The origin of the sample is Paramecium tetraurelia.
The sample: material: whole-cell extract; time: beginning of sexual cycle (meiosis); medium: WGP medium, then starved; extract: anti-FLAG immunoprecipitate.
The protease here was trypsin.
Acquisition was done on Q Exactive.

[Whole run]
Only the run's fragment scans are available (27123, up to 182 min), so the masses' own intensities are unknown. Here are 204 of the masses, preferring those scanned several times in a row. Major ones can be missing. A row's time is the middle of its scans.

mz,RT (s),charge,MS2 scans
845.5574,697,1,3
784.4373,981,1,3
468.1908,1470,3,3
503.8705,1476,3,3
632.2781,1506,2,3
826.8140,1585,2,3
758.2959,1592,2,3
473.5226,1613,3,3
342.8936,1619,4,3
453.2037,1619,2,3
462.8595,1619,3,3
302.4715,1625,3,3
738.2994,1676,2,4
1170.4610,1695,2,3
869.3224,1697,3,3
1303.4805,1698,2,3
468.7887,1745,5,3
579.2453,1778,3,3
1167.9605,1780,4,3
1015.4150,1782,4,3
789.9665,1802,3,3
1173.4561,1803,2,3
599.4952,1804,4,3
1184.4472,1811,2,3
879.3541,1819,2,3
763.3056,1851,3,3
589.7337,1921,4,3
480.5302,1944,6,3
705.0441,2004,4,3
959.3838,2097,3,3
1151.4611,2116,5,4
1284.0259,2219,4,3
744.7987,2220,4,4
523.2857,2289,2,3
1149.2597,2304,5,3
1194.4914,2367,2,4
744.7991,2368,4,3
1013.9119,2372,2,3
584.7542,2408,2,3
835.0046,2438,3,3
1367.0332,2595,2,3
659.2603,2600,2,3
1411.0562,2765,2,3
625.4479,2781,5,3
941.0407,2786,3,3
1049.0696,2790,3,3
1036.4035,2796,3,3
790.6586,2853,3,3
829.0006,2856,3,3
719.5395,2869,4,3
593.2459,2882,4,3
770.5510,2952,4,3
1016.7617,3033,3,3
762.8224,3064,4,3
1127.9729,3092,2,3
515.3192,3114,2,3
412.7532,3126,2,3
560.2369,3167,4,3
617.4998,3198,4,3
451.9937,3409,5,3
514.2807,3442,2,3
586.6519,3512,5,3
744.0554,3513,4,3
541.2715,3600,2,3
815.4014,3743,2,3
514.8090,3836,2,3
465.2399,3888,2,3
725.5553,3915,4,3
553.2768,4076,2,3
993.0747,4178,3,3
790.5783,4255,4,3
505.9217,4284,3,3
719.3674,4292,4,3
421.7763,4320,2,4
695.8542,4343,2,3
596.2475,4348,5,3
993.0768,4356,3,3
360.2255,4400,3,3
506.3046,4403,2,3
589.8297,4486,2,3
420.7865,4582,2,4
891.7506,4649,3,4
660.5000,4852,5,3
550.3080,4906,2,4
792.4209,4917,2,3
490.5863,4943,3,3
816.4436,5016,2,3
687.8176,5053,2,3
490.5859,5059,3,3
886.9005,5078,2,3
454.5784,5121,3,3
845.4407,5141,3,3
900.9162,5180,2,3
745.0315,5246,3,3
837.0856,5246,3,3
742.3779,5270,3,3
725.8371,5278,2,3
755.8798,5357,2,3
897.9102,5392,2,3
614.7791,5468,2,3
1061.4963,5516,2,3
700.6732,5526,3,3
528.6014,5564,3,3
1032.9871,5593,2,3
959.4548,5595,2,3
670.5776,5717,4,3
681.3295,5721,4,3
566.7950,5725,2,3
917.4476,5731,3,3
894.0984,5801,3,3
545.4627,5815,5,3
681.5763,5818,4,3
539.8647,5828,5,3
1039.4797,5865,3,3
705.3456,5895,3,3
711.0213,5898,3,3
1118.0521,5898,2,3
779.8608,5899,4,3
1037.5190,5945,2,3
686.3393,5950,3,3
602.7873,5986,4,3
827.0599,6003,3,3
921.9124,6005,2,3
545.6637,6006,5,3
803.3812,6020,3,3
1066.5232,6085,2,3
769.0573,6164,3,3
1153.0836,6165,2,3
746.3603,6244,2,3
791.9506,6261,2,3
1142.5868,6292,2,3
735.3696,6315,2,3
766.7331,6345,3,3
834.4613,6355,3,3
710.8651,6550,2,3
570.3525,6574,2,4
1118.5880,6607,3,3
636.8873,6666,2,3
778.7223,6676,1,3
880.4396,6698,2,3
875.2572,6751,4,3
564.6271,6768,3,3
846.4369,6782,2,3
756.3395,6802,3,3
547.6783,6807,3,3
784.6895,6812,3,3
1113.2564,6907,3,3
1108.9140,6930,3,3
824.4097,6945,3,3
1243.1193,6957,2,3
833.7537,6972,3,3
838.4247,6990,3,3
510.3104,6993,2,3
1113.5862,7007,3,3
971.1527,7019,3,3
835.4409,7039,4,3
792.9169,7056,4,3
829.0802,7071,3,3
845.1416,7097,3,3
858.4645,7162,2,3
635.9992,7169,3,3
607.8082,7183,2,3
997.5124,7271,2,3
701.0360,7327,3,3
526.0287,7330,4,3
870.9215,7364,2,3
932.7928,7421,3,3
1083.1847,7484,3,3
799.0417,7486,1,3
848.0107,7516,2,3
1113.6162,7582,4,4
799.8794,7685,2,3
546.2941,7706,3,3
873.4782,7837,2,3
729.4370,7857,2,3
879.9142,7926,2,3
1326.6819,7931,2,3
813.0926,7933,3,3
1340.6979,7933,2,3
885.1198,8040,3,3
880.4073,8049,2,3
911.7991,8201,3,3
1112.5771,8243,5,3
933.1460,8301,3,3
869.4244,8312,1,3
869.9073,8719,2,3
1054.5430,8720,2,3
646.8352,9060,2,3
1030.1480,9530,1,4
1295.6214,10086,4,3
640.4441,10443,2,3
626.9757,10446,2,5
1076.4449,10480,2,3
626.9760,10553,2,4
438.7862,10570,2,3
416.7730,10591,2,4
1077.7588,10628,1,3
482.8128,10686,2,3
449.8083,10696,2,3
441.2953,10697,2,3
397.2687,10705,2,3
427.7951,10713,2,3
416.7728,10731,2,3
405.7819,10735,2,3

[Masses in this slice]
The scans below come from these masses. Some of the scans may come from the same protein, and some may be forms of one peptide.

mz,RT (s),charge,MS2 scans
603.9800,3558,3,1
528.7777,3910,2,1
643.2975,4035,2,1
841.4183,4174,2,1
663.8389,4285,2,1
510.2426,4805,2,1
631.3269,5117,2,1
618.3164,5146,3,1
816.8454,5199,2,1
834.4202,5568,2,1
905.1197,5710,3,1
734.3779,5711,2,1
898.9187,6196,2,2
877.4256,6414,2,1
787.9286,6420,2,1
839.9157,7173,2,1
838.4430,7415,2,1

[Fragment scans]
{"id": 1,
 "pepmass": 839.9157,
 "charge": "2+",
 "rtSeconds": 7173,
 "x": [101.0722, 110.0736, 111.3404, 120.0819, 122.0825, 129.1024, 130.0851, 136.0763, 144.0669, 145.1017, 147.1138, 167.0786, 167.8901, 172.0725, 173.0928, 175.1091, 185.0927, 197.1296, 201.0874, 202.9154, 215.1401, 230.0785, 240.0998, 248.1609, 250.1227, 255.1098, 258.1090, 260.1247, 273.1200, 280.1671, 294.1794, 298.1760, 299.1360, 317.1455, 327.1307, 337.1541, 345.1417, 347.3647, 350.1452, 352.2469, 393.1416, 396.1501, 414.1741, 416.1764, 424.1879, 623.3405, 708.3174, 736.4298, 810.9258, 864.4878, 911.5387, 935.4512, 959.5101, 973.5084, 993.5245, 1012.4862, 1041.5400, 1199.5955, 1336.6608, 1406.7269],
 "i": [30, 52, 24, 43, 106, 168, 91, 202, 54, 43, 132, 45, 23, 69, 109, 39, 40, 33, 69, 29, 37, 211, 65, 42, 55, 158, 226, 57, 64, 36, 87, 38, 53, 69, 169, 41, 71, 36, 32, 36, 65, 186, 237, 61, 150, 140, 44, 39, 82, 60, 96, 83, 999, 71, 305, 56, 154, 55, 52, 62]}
Peak assignments: y1 = 147.1138, y2 = 294.1794, y5 = 623.3405, y6 = 736.4298, y7 = 864.4878, y8 = 993.5245, y12 = 1406.7269, b2 = 172.0725, b3 = 273.1200, y1-H2O = 129.1024, y1-NH3 = 130.0851, b3-H2O = 255.1098, b4-NH3 = 327.1307, imm(Q) = 101.0722, imm(F) = 120.0819
Best candidate: GNTANDIEQLSELFK (99%)

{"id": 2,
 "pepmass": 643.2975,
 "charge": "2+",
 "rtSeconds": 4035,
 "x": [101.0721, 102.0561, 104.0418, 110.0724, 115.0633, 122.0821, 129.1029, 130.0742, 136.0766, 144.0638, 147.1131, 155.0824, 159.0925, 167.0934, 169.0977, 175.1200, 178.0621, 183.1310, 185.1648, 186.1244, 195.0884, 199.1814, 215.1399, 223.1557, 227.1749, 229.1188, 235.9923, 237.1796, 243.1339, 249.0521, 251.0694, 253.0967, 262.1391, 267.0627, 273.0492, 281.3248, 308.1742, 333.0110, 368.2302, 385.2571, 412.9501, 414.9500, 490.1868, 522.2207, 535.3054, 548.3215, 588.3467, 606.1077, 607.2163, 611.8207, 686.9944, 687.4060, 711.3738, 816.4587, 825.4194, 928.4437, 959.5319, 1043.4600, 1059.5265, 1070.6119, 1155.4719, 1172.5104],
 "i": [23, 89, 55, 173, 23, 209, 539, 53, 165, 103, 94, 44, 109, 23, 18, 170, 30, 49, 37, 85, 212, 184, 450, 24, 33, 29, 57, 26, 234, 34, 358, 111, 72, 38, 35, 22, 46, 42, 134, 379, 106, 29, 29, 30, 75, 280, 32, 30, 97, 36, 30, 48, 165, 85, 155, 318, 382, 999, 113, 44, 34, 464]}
Peak assignments: y1 = 175.1200, y3 = 385.2571, y4 = 548.3215, y5 = 711.3738, y6 = 825.4194, y7 = 928.4437, y8 = 1043.4600, y9 = 1172.5104, b2 = 243.1339, y3-NH3 = 368.2302, y9-NH3 = 1155.4719, a2 = 215.1399, imm(E) = 102.0561, imm(Y) = 136.0766
Best candidate: IEDCNYYPIR (99%)

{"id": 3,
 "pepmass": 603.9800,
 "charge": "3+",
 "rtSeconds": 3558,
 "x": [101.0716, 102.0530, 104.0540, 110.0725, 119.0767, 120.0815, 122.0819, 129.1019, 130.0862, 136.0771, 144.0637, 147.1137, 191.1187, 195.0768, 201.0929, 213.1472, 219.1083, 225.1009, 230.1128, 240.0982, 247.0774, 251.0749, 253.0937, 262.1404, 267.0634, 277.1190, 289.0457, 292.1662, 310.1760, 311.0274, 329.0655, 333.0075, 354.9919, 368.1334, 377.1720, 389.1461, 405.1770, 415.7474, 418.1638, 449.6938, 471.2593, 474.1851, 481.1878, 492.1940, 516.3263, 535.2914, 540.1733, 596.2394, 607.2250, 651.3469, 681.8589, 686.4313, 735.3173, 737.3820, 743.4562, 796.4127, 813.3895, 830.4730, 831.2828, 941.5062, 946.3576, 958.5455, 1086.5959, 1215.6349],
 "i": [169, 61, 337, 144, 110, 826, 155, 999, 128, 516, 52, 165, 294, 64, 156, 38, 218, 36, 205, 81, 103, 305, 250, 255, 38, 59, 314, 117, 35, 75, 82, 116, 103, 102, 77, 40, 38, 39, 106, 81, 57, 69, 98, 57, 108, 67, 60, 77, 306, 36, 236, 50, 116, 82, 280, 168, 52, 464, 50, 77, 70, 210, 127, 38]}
Peak assignments: y1 = 147.1137, y4 = 516.3263, y6 = 686.4313, y7 = 743.4562, y8 = 830.4730, y8(2+) = 415.7474, y9 = 958.5455, y10 = 1086.5959, y11 = 1215.6349, y12(2+) = 681.8589, y14(2+) = 796.4127, y1-H2O = 129.1019, y1-NH3 = 130.0862, y9-NH3 = 941.5062, y9-NH3(2+) = 471.2593, y10-NH3(2+) = 535.2914, y13-NH3(2+) = 737.3820, a2 = 191.1187, a3 = 292.1662, int. QFE = 405.1770, imm(Q) = 101.0716, imm(F) = 120.0815
Best candidate: FATQFEQQSGGLNVRK (99%)

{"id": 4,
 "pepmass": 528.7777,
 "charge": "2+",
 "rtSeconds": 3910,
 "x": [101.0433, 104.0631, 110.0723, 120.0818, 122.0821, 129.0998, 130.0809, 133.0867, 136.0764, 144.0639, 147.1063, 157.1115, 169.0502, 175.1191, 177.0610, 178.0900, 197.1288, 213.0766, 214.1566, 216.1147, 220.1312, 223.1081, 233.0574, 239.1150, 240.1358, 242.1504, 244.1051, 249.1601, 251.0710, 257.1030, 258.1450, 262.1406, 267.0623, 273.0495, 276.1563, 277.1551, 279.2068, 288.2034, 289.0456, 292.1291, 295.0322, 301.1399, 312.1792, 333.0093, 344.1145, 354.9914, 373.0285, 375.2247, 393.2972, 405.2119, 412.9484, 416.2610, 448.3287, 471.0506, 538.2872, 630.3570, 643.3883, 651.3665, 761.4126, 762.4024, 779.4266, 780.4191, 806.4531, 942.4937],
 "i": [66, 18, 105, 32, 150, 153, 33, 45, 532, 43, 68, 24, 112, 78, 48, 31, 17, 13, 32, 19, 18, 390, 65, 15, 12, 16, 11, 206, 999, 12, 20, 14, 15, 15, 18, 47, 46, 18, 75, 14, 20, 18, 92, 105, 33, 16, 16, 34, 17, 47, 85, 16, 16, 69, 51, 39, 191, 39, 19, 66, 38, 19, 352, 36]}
Peak assignments: y1 = 175.1191, y2 = 288.2034, y3 = 416.2610, y5 = 643.3883, y6 = 806.4531, a2 = 223.1081, imm(Y) = 136.0764
Best candidate: SYYLNQLR (65%)

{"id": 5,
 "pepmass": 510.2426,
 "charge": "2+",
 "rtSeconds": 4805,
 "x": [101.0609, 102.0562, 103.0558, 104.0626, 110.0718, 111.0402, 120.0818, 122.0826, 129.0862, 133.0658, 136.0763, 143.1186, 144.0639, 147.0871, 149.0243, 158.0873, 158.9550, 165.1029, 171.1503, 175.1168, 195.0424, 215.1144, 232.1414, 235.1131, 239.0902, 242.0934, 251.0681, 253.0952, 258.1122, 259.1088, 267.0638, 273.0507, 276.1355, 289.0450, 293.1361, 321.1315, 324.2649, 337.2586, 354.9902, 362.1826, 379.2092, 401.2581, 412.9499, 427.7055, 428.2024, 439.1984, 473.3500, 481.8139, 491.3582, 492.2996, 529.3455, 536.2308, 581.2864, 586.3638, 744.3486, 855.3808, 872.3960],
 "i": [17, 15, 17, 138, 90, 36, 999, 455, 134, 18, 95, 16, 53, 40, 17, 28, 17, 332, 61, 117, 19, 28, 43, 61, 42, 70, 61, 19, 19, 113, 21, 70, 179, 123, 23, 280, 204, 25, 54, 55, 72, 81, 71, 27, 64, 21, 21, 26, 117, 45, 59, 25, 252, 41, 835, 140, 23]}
Peak assignments: y1 = 175.1168, y2 = 232.1414, y3 = 379.2092, y5 = 581.2864, y6 = 744.3486, y7 = 872.3960, b2 = 276.1355, b3 = 439.1984, y2-NH3 = 215.1144, y3-NH3 = 362.1826, y7-NH3 = 855.3808, y7-NH3(2+) = 428.2024, b2-NH3 = 259.1088, imm(F) = 120.0818, imm(Y) = 136.0763
Best candidate: FQYAMFGR (99%)

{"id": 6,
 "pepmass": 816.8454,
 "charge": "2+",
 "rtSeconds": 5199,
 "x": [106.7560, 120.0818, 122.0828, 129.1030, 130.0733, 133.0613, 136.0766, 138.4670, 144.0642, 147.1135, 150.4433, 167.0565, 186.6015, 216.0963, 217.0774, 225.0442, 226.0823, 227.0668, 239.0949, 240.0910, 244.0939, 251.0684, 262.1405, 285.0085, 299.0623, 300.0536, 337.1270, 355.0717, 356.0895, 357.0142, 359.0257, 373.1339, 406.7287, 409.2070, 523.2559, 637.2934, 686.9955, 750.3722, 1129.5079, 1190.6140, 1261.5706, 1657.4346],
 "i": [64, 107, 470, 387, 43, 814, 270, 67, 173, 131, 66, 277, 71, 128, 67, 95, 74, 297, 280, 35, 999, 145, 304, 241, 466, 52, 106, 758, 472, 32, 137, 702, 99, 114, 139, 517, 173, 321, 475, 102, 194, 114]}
Peak assignments: y1 = 147.1135, y2 = 262.1405, y3 = 409.2070, y4 = 523.2559, y5 = 637.2934, y6 = 750.3722, y9 = 1129.5079, b2 = 244.0939, b3 = 373.1339, y1-H2O = 129.1030, b2-H2O = 226.0823, b2-NH3 = 227.0668, a2 = 216.0963, imm(F) = 120.0818, imm(Y) = 136.0766
Best candidate: DQEMTDYINNFDK (99%)

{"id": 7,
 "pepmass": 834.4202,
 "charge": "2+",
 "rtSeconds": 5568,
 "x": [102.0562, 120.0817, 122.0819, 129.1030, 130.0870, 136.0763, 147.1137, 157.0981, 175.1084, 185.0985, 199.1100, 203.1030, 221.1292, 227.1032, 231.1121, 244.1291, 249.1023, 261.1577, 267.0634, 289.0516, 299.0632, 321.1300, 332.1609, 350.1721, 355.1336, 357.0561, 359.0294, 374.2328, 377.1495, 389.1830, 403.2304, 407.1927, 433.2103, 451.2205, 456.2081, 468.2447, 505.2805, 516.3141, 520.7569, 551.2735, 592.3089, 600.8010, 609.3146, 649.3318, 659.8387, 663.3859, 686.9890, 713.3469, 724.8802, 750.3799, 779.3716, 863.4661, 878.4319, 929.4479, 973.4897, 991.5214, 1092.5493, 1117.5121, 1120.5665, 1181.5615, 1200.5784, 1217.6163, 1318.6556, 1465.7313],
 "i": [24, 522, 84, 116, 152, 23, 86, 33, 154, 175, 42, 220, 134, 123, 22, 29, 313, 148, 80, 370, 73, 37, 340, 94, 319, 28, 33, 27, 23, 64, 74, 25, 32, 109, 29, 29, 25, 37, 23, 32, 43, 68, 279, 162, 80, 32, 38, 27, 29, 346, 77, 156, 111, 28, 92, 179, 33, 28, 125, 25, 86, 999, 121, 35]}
Peak assignments: y1 = 147.1137, y2 = 261.1577, y3 = 374.2328, y4 = 505.2805, y5 = 592.3089, y6 = 649.3318, y7 = 750.3799, y8 = 863.4661, y9 = 991.5214, y10 = 1120.5665, y11 = 1217.6163, y11(2+) = 609.3146, y12 = 1318.6556, y12(2+) = 659.8387, y13 = 1465.7313, b2 = 203.1030, b3 = 350.1721, b4 = 451.2205, y1-H2O = 129.1030, y1-NH3 = 130.0870, y2-NH3 = 244.1291, y11-NH3 = 1200.5784, y11-NH3(2+) = 600.8010, b3-H2O = 332.1609, b4-H2O = 433.2103, a2 = 175.1084, int. PE = 227.1032, int. TGSM = 377.1495, int. GSML = 389.1830, int. TPEQ = 456.2081, int. PEQL = 468.2447, imm(E) = 102.0562, imm(F) = 120.0817
Best candidate: TTFTPEQLTGSMLNK (99%)

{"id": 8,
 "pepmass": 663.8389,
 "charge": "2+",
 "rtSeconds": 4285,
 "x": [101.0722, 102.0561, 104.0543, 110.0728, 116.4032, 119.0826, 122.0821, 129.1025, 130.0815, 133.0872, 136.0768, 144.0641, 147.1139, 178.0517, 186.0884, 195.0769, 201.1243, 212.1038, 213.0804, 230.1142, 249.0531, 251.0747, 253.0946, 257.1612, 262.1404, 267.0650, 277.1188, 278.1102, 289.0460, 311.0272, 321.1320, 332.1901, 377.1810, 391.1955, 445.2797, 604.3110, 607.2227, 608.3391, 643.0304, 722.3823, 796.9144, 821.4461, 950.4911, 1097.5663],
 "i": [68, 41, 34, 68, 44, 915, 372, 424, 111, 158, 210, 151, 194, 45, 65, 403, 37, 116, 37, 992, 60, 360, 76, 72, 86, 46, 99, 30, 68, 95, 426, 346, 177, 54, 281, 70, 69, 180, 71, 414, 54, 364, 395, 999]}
Peak assignments: y1 = 147.1139, y3 = 332.1901, y4 = 445.2797, y5 = 608.3391, y6 = 722.3823, y7 = 821.4461, y8 = 950.4911, y9 = 1097.5663, b2 = 230.1142, b3 = 377.1810, y1-H2O = 129.1025, y2-H2O = 257.1612, y10-H2O(2+) = 604.3110, b2-H2O = 212.1038, int. GQ = 186.0884, int. FE = 277.1188, int. NYL = 391.1955, imm(Q) = 101.0722, imm(E) = 102.0561, imm(Y) = 136.0768
Best candidate: TQFEVNYLGQK (99%)

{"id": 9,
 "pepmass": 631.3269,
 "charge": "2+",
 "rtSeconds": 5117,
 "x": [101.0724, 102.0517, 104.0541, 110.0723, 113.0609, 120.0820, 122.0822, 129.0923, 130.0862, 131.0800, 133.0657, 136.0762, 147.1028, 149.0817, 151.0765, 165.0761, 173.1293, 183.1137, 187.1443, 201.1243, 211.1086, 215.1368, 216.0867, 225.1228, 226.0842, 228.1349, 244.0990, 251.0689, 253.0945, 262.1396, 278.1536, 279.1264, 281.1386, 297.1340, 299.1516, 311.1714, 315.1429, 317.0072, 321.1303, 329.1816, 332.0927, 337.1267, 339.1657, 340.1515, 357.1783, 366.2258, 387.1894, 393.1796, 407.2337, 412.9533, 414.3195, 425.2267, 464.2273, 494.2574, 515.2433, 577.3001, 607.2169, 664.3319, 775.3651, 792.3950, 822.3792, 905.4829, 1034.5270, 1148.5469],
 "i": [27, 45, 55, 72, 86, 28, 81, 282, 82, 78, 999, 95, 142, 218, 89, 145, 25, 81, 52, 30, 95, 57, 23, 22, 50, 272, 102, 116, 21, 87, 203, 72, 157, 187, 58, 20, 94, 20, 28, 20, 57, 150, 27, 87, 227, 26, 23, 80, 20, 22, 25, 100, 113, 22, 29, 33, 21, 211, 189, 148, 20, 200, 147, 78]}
Peak assignments: y2 = 278.1536, y3 = 393.1796, y5 = 577.3001, y6 = 664.3319, y7 = 792.3950, y8 = 905.4829, y9 = 1034.5270, y10 = 1148.5469, b2 = 228.1349, b3 = 357.1783, y1-NH3 = 130.0862, y7-NH3 = 775.3651, b2-NH3 = 211.1086, b3-H2O = 339.1657, b3-NH3 = 340.1515, a3 = 329.1816, int. SLAD = 387.1894, imm(Q) = 101.0724, imm(M) = 104.0541
Best candidate: LNELQSLADMK (99%)

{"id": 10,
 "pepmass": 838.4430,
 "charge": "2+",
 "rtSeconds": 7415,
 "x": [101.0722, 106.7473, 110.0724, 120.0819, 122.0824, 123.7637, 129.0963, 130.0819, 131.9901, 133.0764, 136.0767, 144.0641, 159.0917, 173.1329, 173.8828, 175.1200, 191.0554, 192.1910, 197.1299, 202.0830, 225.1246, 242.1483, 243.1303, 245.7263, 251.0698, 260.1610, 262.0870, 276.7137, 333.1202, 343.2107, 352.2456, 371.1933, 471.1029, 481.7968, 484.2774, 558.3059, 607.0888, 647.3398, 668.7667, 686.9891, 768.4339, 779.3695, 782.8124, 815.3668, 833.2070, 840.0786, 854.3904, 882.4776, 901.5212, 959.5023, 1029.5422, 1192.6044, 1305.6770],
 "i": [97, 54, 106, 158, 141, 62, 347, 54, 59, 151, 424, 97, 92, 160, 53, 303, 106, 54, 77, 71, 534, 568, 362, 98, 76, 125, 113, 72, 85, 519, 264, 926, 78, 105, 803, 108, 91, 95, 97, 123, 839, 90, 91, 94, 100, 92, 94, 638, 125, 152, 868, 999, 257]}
Peak assignments: y1 = 175.1200, y3 = 343.2107, y5 = 558.3059, y7 = 768.4339, y8 = 882.4776, y9 = 1029.5422, y10 = 1192.6044, y11 = 1305.6770, b2 = 243.1303, b3 = 371.1933, b4 = 484.2774, b5 = 647.3398, b2-H2O = 225.1246, int. IQ = 242.1483, imm(Q) = 101.0722, imm(F) = 120.0819, imm(Y) = 136.0767
Best candidate: (+42.01)-SIQLYFNPLSQPAR (99%)

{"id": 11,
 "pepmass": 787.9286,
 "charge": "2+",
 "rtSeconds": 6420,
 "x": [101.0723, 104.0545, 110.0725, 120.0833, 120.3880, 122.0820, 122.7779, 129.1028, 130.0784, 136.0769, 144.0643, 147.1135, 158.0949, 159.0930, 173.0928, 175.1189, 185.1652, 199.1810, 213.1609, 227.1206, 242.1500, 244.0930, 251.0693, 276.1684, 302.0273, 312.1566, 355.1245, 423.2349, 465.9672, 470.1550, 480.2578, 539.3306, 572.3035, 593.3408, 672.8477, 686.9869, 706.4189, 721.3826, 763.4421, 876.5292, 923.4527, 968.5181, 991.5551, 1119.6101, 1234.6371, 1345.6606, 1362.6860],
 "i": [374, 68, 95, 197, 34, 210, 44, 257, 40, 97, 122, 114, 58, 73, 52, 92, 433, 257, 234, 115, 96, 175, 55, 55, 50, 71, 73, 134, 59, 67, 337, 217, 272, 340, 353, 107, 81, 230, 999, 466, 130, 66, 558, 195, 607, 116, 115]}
Peak assignments: y1 = 175.1189, y2 = 276.1684, y3 = 423.2349, y4 = 480.2578, y5 = 593.3408, y6 = 706.4189, y7 = 763.4421, y8 = 876.5292, y9 = 991.5551, y10 = 1119.6101, y11 = 1234.6371, y12 = 1362.6860, b2 = 213.1609, y1-NH3 = 158.0949, y12-NH3 = 1345.6606, y12-H2O(2+) = 672.8477, a2 = 185.1652, int. LQ = 242.1500, int. QD = 244.0930, imm(Q) = 101.0723, imm(F) = 120.0833
Best candidate: VLQDQDLGLLGFTR (99%)

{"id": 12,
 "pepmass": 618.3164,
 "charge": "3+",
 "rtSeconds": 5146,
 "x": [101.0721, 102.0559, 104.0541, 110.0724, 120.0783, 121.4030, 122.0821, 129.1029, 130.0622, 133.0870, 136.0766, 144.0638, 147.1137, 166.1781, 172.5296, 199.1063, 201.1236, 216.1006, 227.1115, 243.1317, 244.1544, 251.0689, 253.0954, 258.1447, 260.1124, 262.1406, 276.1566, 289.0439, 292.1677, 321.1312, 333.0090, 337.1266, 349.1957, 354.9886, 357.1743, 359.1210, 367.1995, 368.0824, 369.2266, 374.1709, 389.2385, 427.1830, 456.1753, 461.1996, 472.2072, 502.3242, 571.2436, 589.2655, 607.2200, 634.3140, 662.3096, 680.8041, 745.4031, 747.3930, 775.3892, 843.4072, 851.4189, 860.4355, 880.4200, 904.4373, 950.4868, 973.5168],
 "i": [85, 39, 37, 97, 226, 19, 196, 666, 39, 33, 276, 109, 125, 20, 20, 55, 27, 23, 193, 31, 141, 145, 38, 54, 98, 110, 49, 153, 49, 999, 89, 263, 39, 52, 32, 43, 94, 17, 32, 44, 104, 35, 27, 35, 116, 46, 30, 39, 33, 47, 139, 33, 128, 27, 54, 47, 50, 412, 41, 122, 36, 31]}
Peak assignments: y1 = 147.1137, y2 = 276.1566, y3 = 389.2385, y4 = 502.3242, y6 = 745.4031, y7 = 860.4355, y8 = 973.5168, b2 = 292.1677, b7 = 880.4200, y1-H2O = 129.1029, y2-H2O = 258.1447, y7-NH3 = 843.4072, int. QID = 357.1743, int. DNE = 359.1210, int. PEF = 374.1709, int. PEFS = 461.1996, int. IDNE = 472.2072, int. PEFSQ = 589.2655, imm(Q) = 101.0721, imm(E) = 102.0559, imm(F) = 120.0783, imm(Y) = 136.0766
Best candidate: YKPEFSQIDNELLEK (99%)

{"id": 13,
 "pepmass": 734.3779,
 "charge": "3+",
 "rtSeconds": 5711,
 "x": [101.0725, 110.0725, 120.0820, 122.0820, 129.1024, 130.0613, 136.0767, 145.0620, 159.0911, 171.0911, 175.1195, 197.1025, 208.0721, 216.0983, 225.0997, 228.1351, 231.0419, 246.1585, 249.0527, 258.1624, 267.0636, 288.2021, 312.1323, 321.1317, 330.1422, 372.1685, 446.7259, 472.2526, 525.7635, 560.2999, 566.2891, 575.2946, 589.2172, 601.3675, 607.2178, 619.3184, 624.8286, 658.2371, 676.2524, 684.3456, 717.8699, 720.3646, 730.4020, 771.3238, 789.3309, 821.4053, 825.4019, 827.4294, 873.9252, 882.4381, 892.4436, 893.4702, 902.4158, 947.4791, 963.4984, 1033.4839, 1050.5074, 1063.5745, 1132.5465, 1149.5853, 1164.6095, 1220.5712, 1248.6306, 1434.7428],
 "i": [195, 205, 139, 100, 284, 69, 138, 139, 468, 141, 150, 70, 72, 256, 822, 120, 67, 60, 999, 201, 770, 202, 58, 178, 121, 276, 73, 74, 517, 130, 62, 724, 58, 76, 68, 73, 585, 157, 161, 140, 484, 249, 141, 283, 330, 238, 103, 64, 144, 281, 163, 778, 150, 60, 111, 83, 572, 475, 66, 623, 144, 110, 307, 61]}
Peak assignments: y1 = 175.1195, y2 = 246.1585, y4 = 472.2526, y5 = 619.3184, y6 = 720.3646, y8 = 947.4791, b7 = 827.4294, imm(Q) = 101.0725, imm(F) = 120.0820
Best candidate: KNDLEVQLNEANLTFPEAR (85%)

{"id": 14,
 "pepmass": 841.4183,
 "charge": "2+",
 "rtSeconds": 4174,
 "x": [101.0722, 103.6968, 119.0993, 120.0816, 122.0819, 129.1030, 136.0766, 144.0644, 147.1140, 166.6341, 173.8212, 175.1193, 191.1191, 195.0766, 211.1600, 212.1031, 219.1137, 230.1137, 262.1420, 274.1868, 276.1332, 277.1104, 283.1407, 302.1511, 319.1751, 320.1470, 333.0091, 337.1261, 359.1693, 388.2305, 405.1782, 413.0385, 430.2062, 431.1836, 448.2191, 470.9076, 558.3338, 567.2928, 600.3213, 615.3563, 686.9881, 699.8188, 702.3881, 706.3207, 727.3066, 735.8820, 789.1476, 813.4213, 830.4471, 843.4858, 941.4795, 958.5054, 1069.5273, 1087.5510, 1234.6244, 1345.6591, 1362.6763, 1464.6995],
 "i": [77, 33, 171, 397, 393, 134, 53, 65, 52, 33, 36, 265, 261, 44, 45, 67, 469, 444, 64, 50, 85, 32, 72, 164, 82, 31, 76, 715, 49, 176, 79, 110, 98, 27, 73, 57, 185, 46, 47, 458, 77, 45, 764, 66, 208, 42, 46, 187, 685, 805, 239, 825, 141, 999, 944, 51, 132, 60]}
Against scan 3, the neutral mass is about 128.10 Da lighter. Shifted by that mass: scan 3's y4 to 388.2305 (y3 here), y6 to 558.3338 (y5 here), y7 to 615.3563 (y6 here), y8 to 702.3881 (y7 here), y9 to 830.4471 (y8 here).
Peak assignments: y1 = 175.1193, y2 = 274.1868, y3 = 388.2305, y5 = 558.3338, y6 = 615.3563, y7 = 702.3881, y8 = 830.4471, y9 = 958.5054, y10 = 1087.5510, y11 = 1234.6244, y12 = 1362.6763, b2 = 219.1137, b4 = 448.2191, y8-NH3 = 813.4213, y9-NH3 = 941.4795, y10-H2O = 1069.5273, y12-NH3 = 1345.6591, b3-H2O = 302.1511, b4-H2O = 430.2062, b6-H2O = 706.3207, a2 = 191.1191, int. TQ-H2O = 212.1031, int. TQ = 230.1137, int. QF = 276.1332, int. QFE = 405.1782, imm(Q) = 101.0722, imm(F) = 120.0816
Best candidate: FATQFEQQSGGLNVR (99%)

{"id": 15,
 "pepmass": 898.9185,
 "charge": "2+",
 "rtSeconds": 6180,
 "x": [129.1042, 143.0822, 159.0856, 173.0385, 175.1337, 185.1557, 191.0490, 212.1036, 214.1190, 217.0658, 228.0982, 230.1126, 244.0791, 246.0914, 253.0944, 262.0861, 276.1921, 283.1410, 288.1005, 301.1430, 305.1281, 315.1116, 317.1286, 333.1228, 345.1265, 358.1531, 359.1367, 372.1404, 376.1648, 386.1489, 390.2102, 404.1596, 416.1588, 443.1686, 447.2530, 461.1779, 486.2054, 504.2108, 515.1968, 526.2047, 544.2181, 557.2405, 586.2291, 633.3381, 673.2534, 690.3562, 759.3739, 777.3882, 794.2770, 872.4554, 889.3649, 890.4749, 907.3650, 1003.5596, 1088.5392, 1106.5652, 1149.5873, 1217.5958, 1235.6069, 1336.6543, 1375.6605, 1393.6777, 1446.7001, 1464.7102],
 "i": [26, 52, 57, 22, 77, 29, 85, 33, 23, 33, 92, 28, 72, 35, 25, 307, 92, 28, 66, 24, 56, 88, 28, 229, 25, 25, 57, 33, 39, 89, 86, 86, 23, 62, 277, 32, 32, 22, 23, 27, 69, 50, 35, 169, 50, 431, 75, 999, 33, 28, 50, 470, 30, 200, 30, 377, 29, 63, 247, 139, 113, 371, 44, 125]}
Peak assignments: none
Best candidate: no reliable match

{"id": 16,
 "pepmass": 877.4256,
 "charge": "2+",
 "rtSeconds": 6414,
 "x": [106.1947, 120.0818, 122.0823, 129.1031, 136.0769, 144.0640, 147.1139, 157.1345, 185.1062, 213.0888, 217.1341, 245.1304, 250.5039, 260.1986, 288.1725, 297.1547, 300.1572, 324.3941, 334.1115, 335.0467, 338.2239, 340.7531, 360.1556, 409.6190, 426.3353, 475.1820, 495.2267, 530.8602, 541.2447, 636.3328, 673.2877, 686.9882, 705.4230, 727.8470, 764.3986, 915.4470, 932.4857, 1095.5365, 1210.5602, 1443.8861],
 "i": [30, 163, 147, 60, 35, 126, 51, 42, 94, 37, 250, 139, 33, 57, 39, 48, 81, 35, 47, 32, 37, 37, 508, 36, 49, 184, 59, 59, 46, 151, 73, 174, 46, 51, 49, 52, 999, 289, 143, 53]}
Peak assignments: y1 = 147.1139, y2 = 260.1986, y5 = 636.3328, y6 = 764.3986, y8 = 932.4857, y9 = 1095.5365, y10 = 1210.5602, y12(2+) = 727.8470, b3 = 300.1572, y1-H2O = 129.1031, y8-NH3 = 915.4470, a2 = 157.1345, int. DP = 213.0888, int. PF-CO = 217.1341, int. PF = 245.1304, int. PAQ = 297.1547, int. DPF = 360.1556, int. DPFD = 475.1820, imm(F) = 120.0818, imm(Y) = 136.0769
Best candidate: IADPFDYPAQFNDLK (99%)

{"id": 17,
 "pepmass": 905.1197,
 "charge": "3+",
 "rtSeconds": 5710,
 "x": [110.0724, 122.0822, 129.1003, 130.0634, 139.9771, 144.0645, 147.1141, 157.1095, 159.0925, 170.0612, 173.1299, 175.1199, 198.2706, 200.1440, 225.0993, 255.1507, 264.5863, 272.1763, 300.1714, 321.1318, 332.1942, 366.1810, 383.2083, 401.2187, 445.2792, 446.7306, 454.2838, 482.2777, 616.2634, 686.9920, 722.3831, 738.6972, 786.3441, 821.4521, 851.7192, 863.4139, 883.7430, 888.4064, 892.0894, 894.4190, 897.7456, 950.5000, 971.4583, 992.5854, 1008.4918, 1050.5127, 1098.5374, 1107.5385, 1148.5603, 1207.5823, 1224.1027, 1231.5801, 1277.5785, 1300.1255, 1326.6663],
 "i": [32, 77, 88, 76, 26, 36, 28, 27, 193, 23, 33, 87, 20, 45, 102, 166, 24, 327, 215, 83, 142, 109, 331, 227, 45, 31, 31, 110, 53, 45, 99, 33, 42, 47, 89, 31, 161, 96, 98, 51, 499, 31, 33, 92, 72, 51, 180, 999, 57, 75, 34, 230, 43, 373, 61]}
Compared with scan 8, the neutral mass is about 1386.67 Da heavier. Shared peaks include that scan's y1, y3, y4, y6, y7 and y8.
Peak assignments: y1 = 147.1141, y3 = 332.1942, y4 = 445.2792, y6 = 722.3831, y7 = 821.4521, y8 = 950.5000, y11 = 1326.6663, y18(2+) = 1008.4918, y20(2+) = 1107.5385, y22(2+) = 1207.5823, b2 = 300.1714, b3 = 401.2187, y19-NH3(2+) = 1050.5127, y20-H2O(2+) = 1098.5374, y21-NH3(2+) = 1148.5603, b3-H2O = 383.2083, b4-H2O = 482.2777, a2 = 272.1763, imm(W) = 159.0925
Best candidate: WLTVPTSTNDSGKTQFEVNYLGQK (90%)

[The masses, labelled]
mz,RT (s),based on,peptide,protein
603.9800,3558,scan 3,FATQFEQQSGGLNVRK,Uncharacterized protein (A0DJC4)
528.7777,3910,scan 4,SYYLNQLR (uncertain),"Uncharacterized protein (A0BPN5), if the peptide is right"
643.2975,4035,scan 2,IEDCNYYPIR,Uncharacterized protein (A0DJC4)
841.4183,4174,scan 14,FATQFEQQSGGLNVR,Uncharacterized protein (A0DJC4)
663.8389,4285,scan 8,TQFEVNYLGQK,Uncharacterized protein (A0DJC4)
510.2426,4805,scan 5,FQYAMFGR,"DNA-directed RNA polymerases I, II, and III subunit RPABC3 (A0DFX5)"
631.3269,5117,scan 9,LNELQSLADMK,Uncharacterized protein (A0BPN5)
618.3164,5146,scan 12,YKPEFSQIDNELLEK,"DNA-directed RNA polymerases I, II, and III subunit RPABC3 (A0DFX5)"
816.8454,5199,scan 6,DQEMTDYINNFDK,Uncharacterized protein (A0BPN5)
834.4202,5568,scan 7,TTFTPEQLTGSMLNK,Uncharacterized protein (A0DJC4)
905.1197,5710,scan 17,WLTVPTSTNDSGKTQFEVNYLGQK,Uncharacterized protein (A0DJC4)
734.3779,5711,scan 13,KNDLEVQLNEANLTFPEAR,Uncharacterized protein (A0BPN5)
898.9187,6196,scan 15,unlabelled,-
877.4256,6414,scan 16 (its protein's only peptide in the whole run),IADPFDYPAQFNDLK,Coatomer subunit beta' (A0BJC2) (rests on one peptide)
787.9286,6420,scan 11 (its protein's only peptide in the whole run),VLQDQDLGLLGFTR,Tr-type G domain-containing protein (A0D5J3) (rests on one peptide)
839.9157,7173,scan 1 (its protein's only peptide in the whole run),GNTANDIEQLSELFK,Uncharacterized protein (A0DGH9) (rests on one peptide)
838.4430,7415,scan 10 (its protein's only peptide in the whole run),(+42.01)-SIQLYFNPLSQPAR,Glutathione S-transferase (A0BZQ4) (rests on one peptide)

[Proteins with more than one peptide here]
- Scans 2, 3, 7, 8, 14 and 17: 6 peptides of Uncharacterized protein (GSPATT00017485001, A0DJC4). These scans cover residues 89-127, 247-262 and 398-407 of its 817 residues.
- Scans 5 and 12: 2 peptides of DNA-directed RNA polymerases I, II, and III subunit RPABC3 (GSPATT00002070001, A0DFX5). These scans cover residues 78-100 of its 148 residues.
- Scans 6, 9 and 13: 3 peptides of Uncharacterized protein (GSPATT00005252001, A0BPN5). These scans cover residues 180-190, 260-278 and 340-352 of its 567 residues. Scan 4 may belong here too.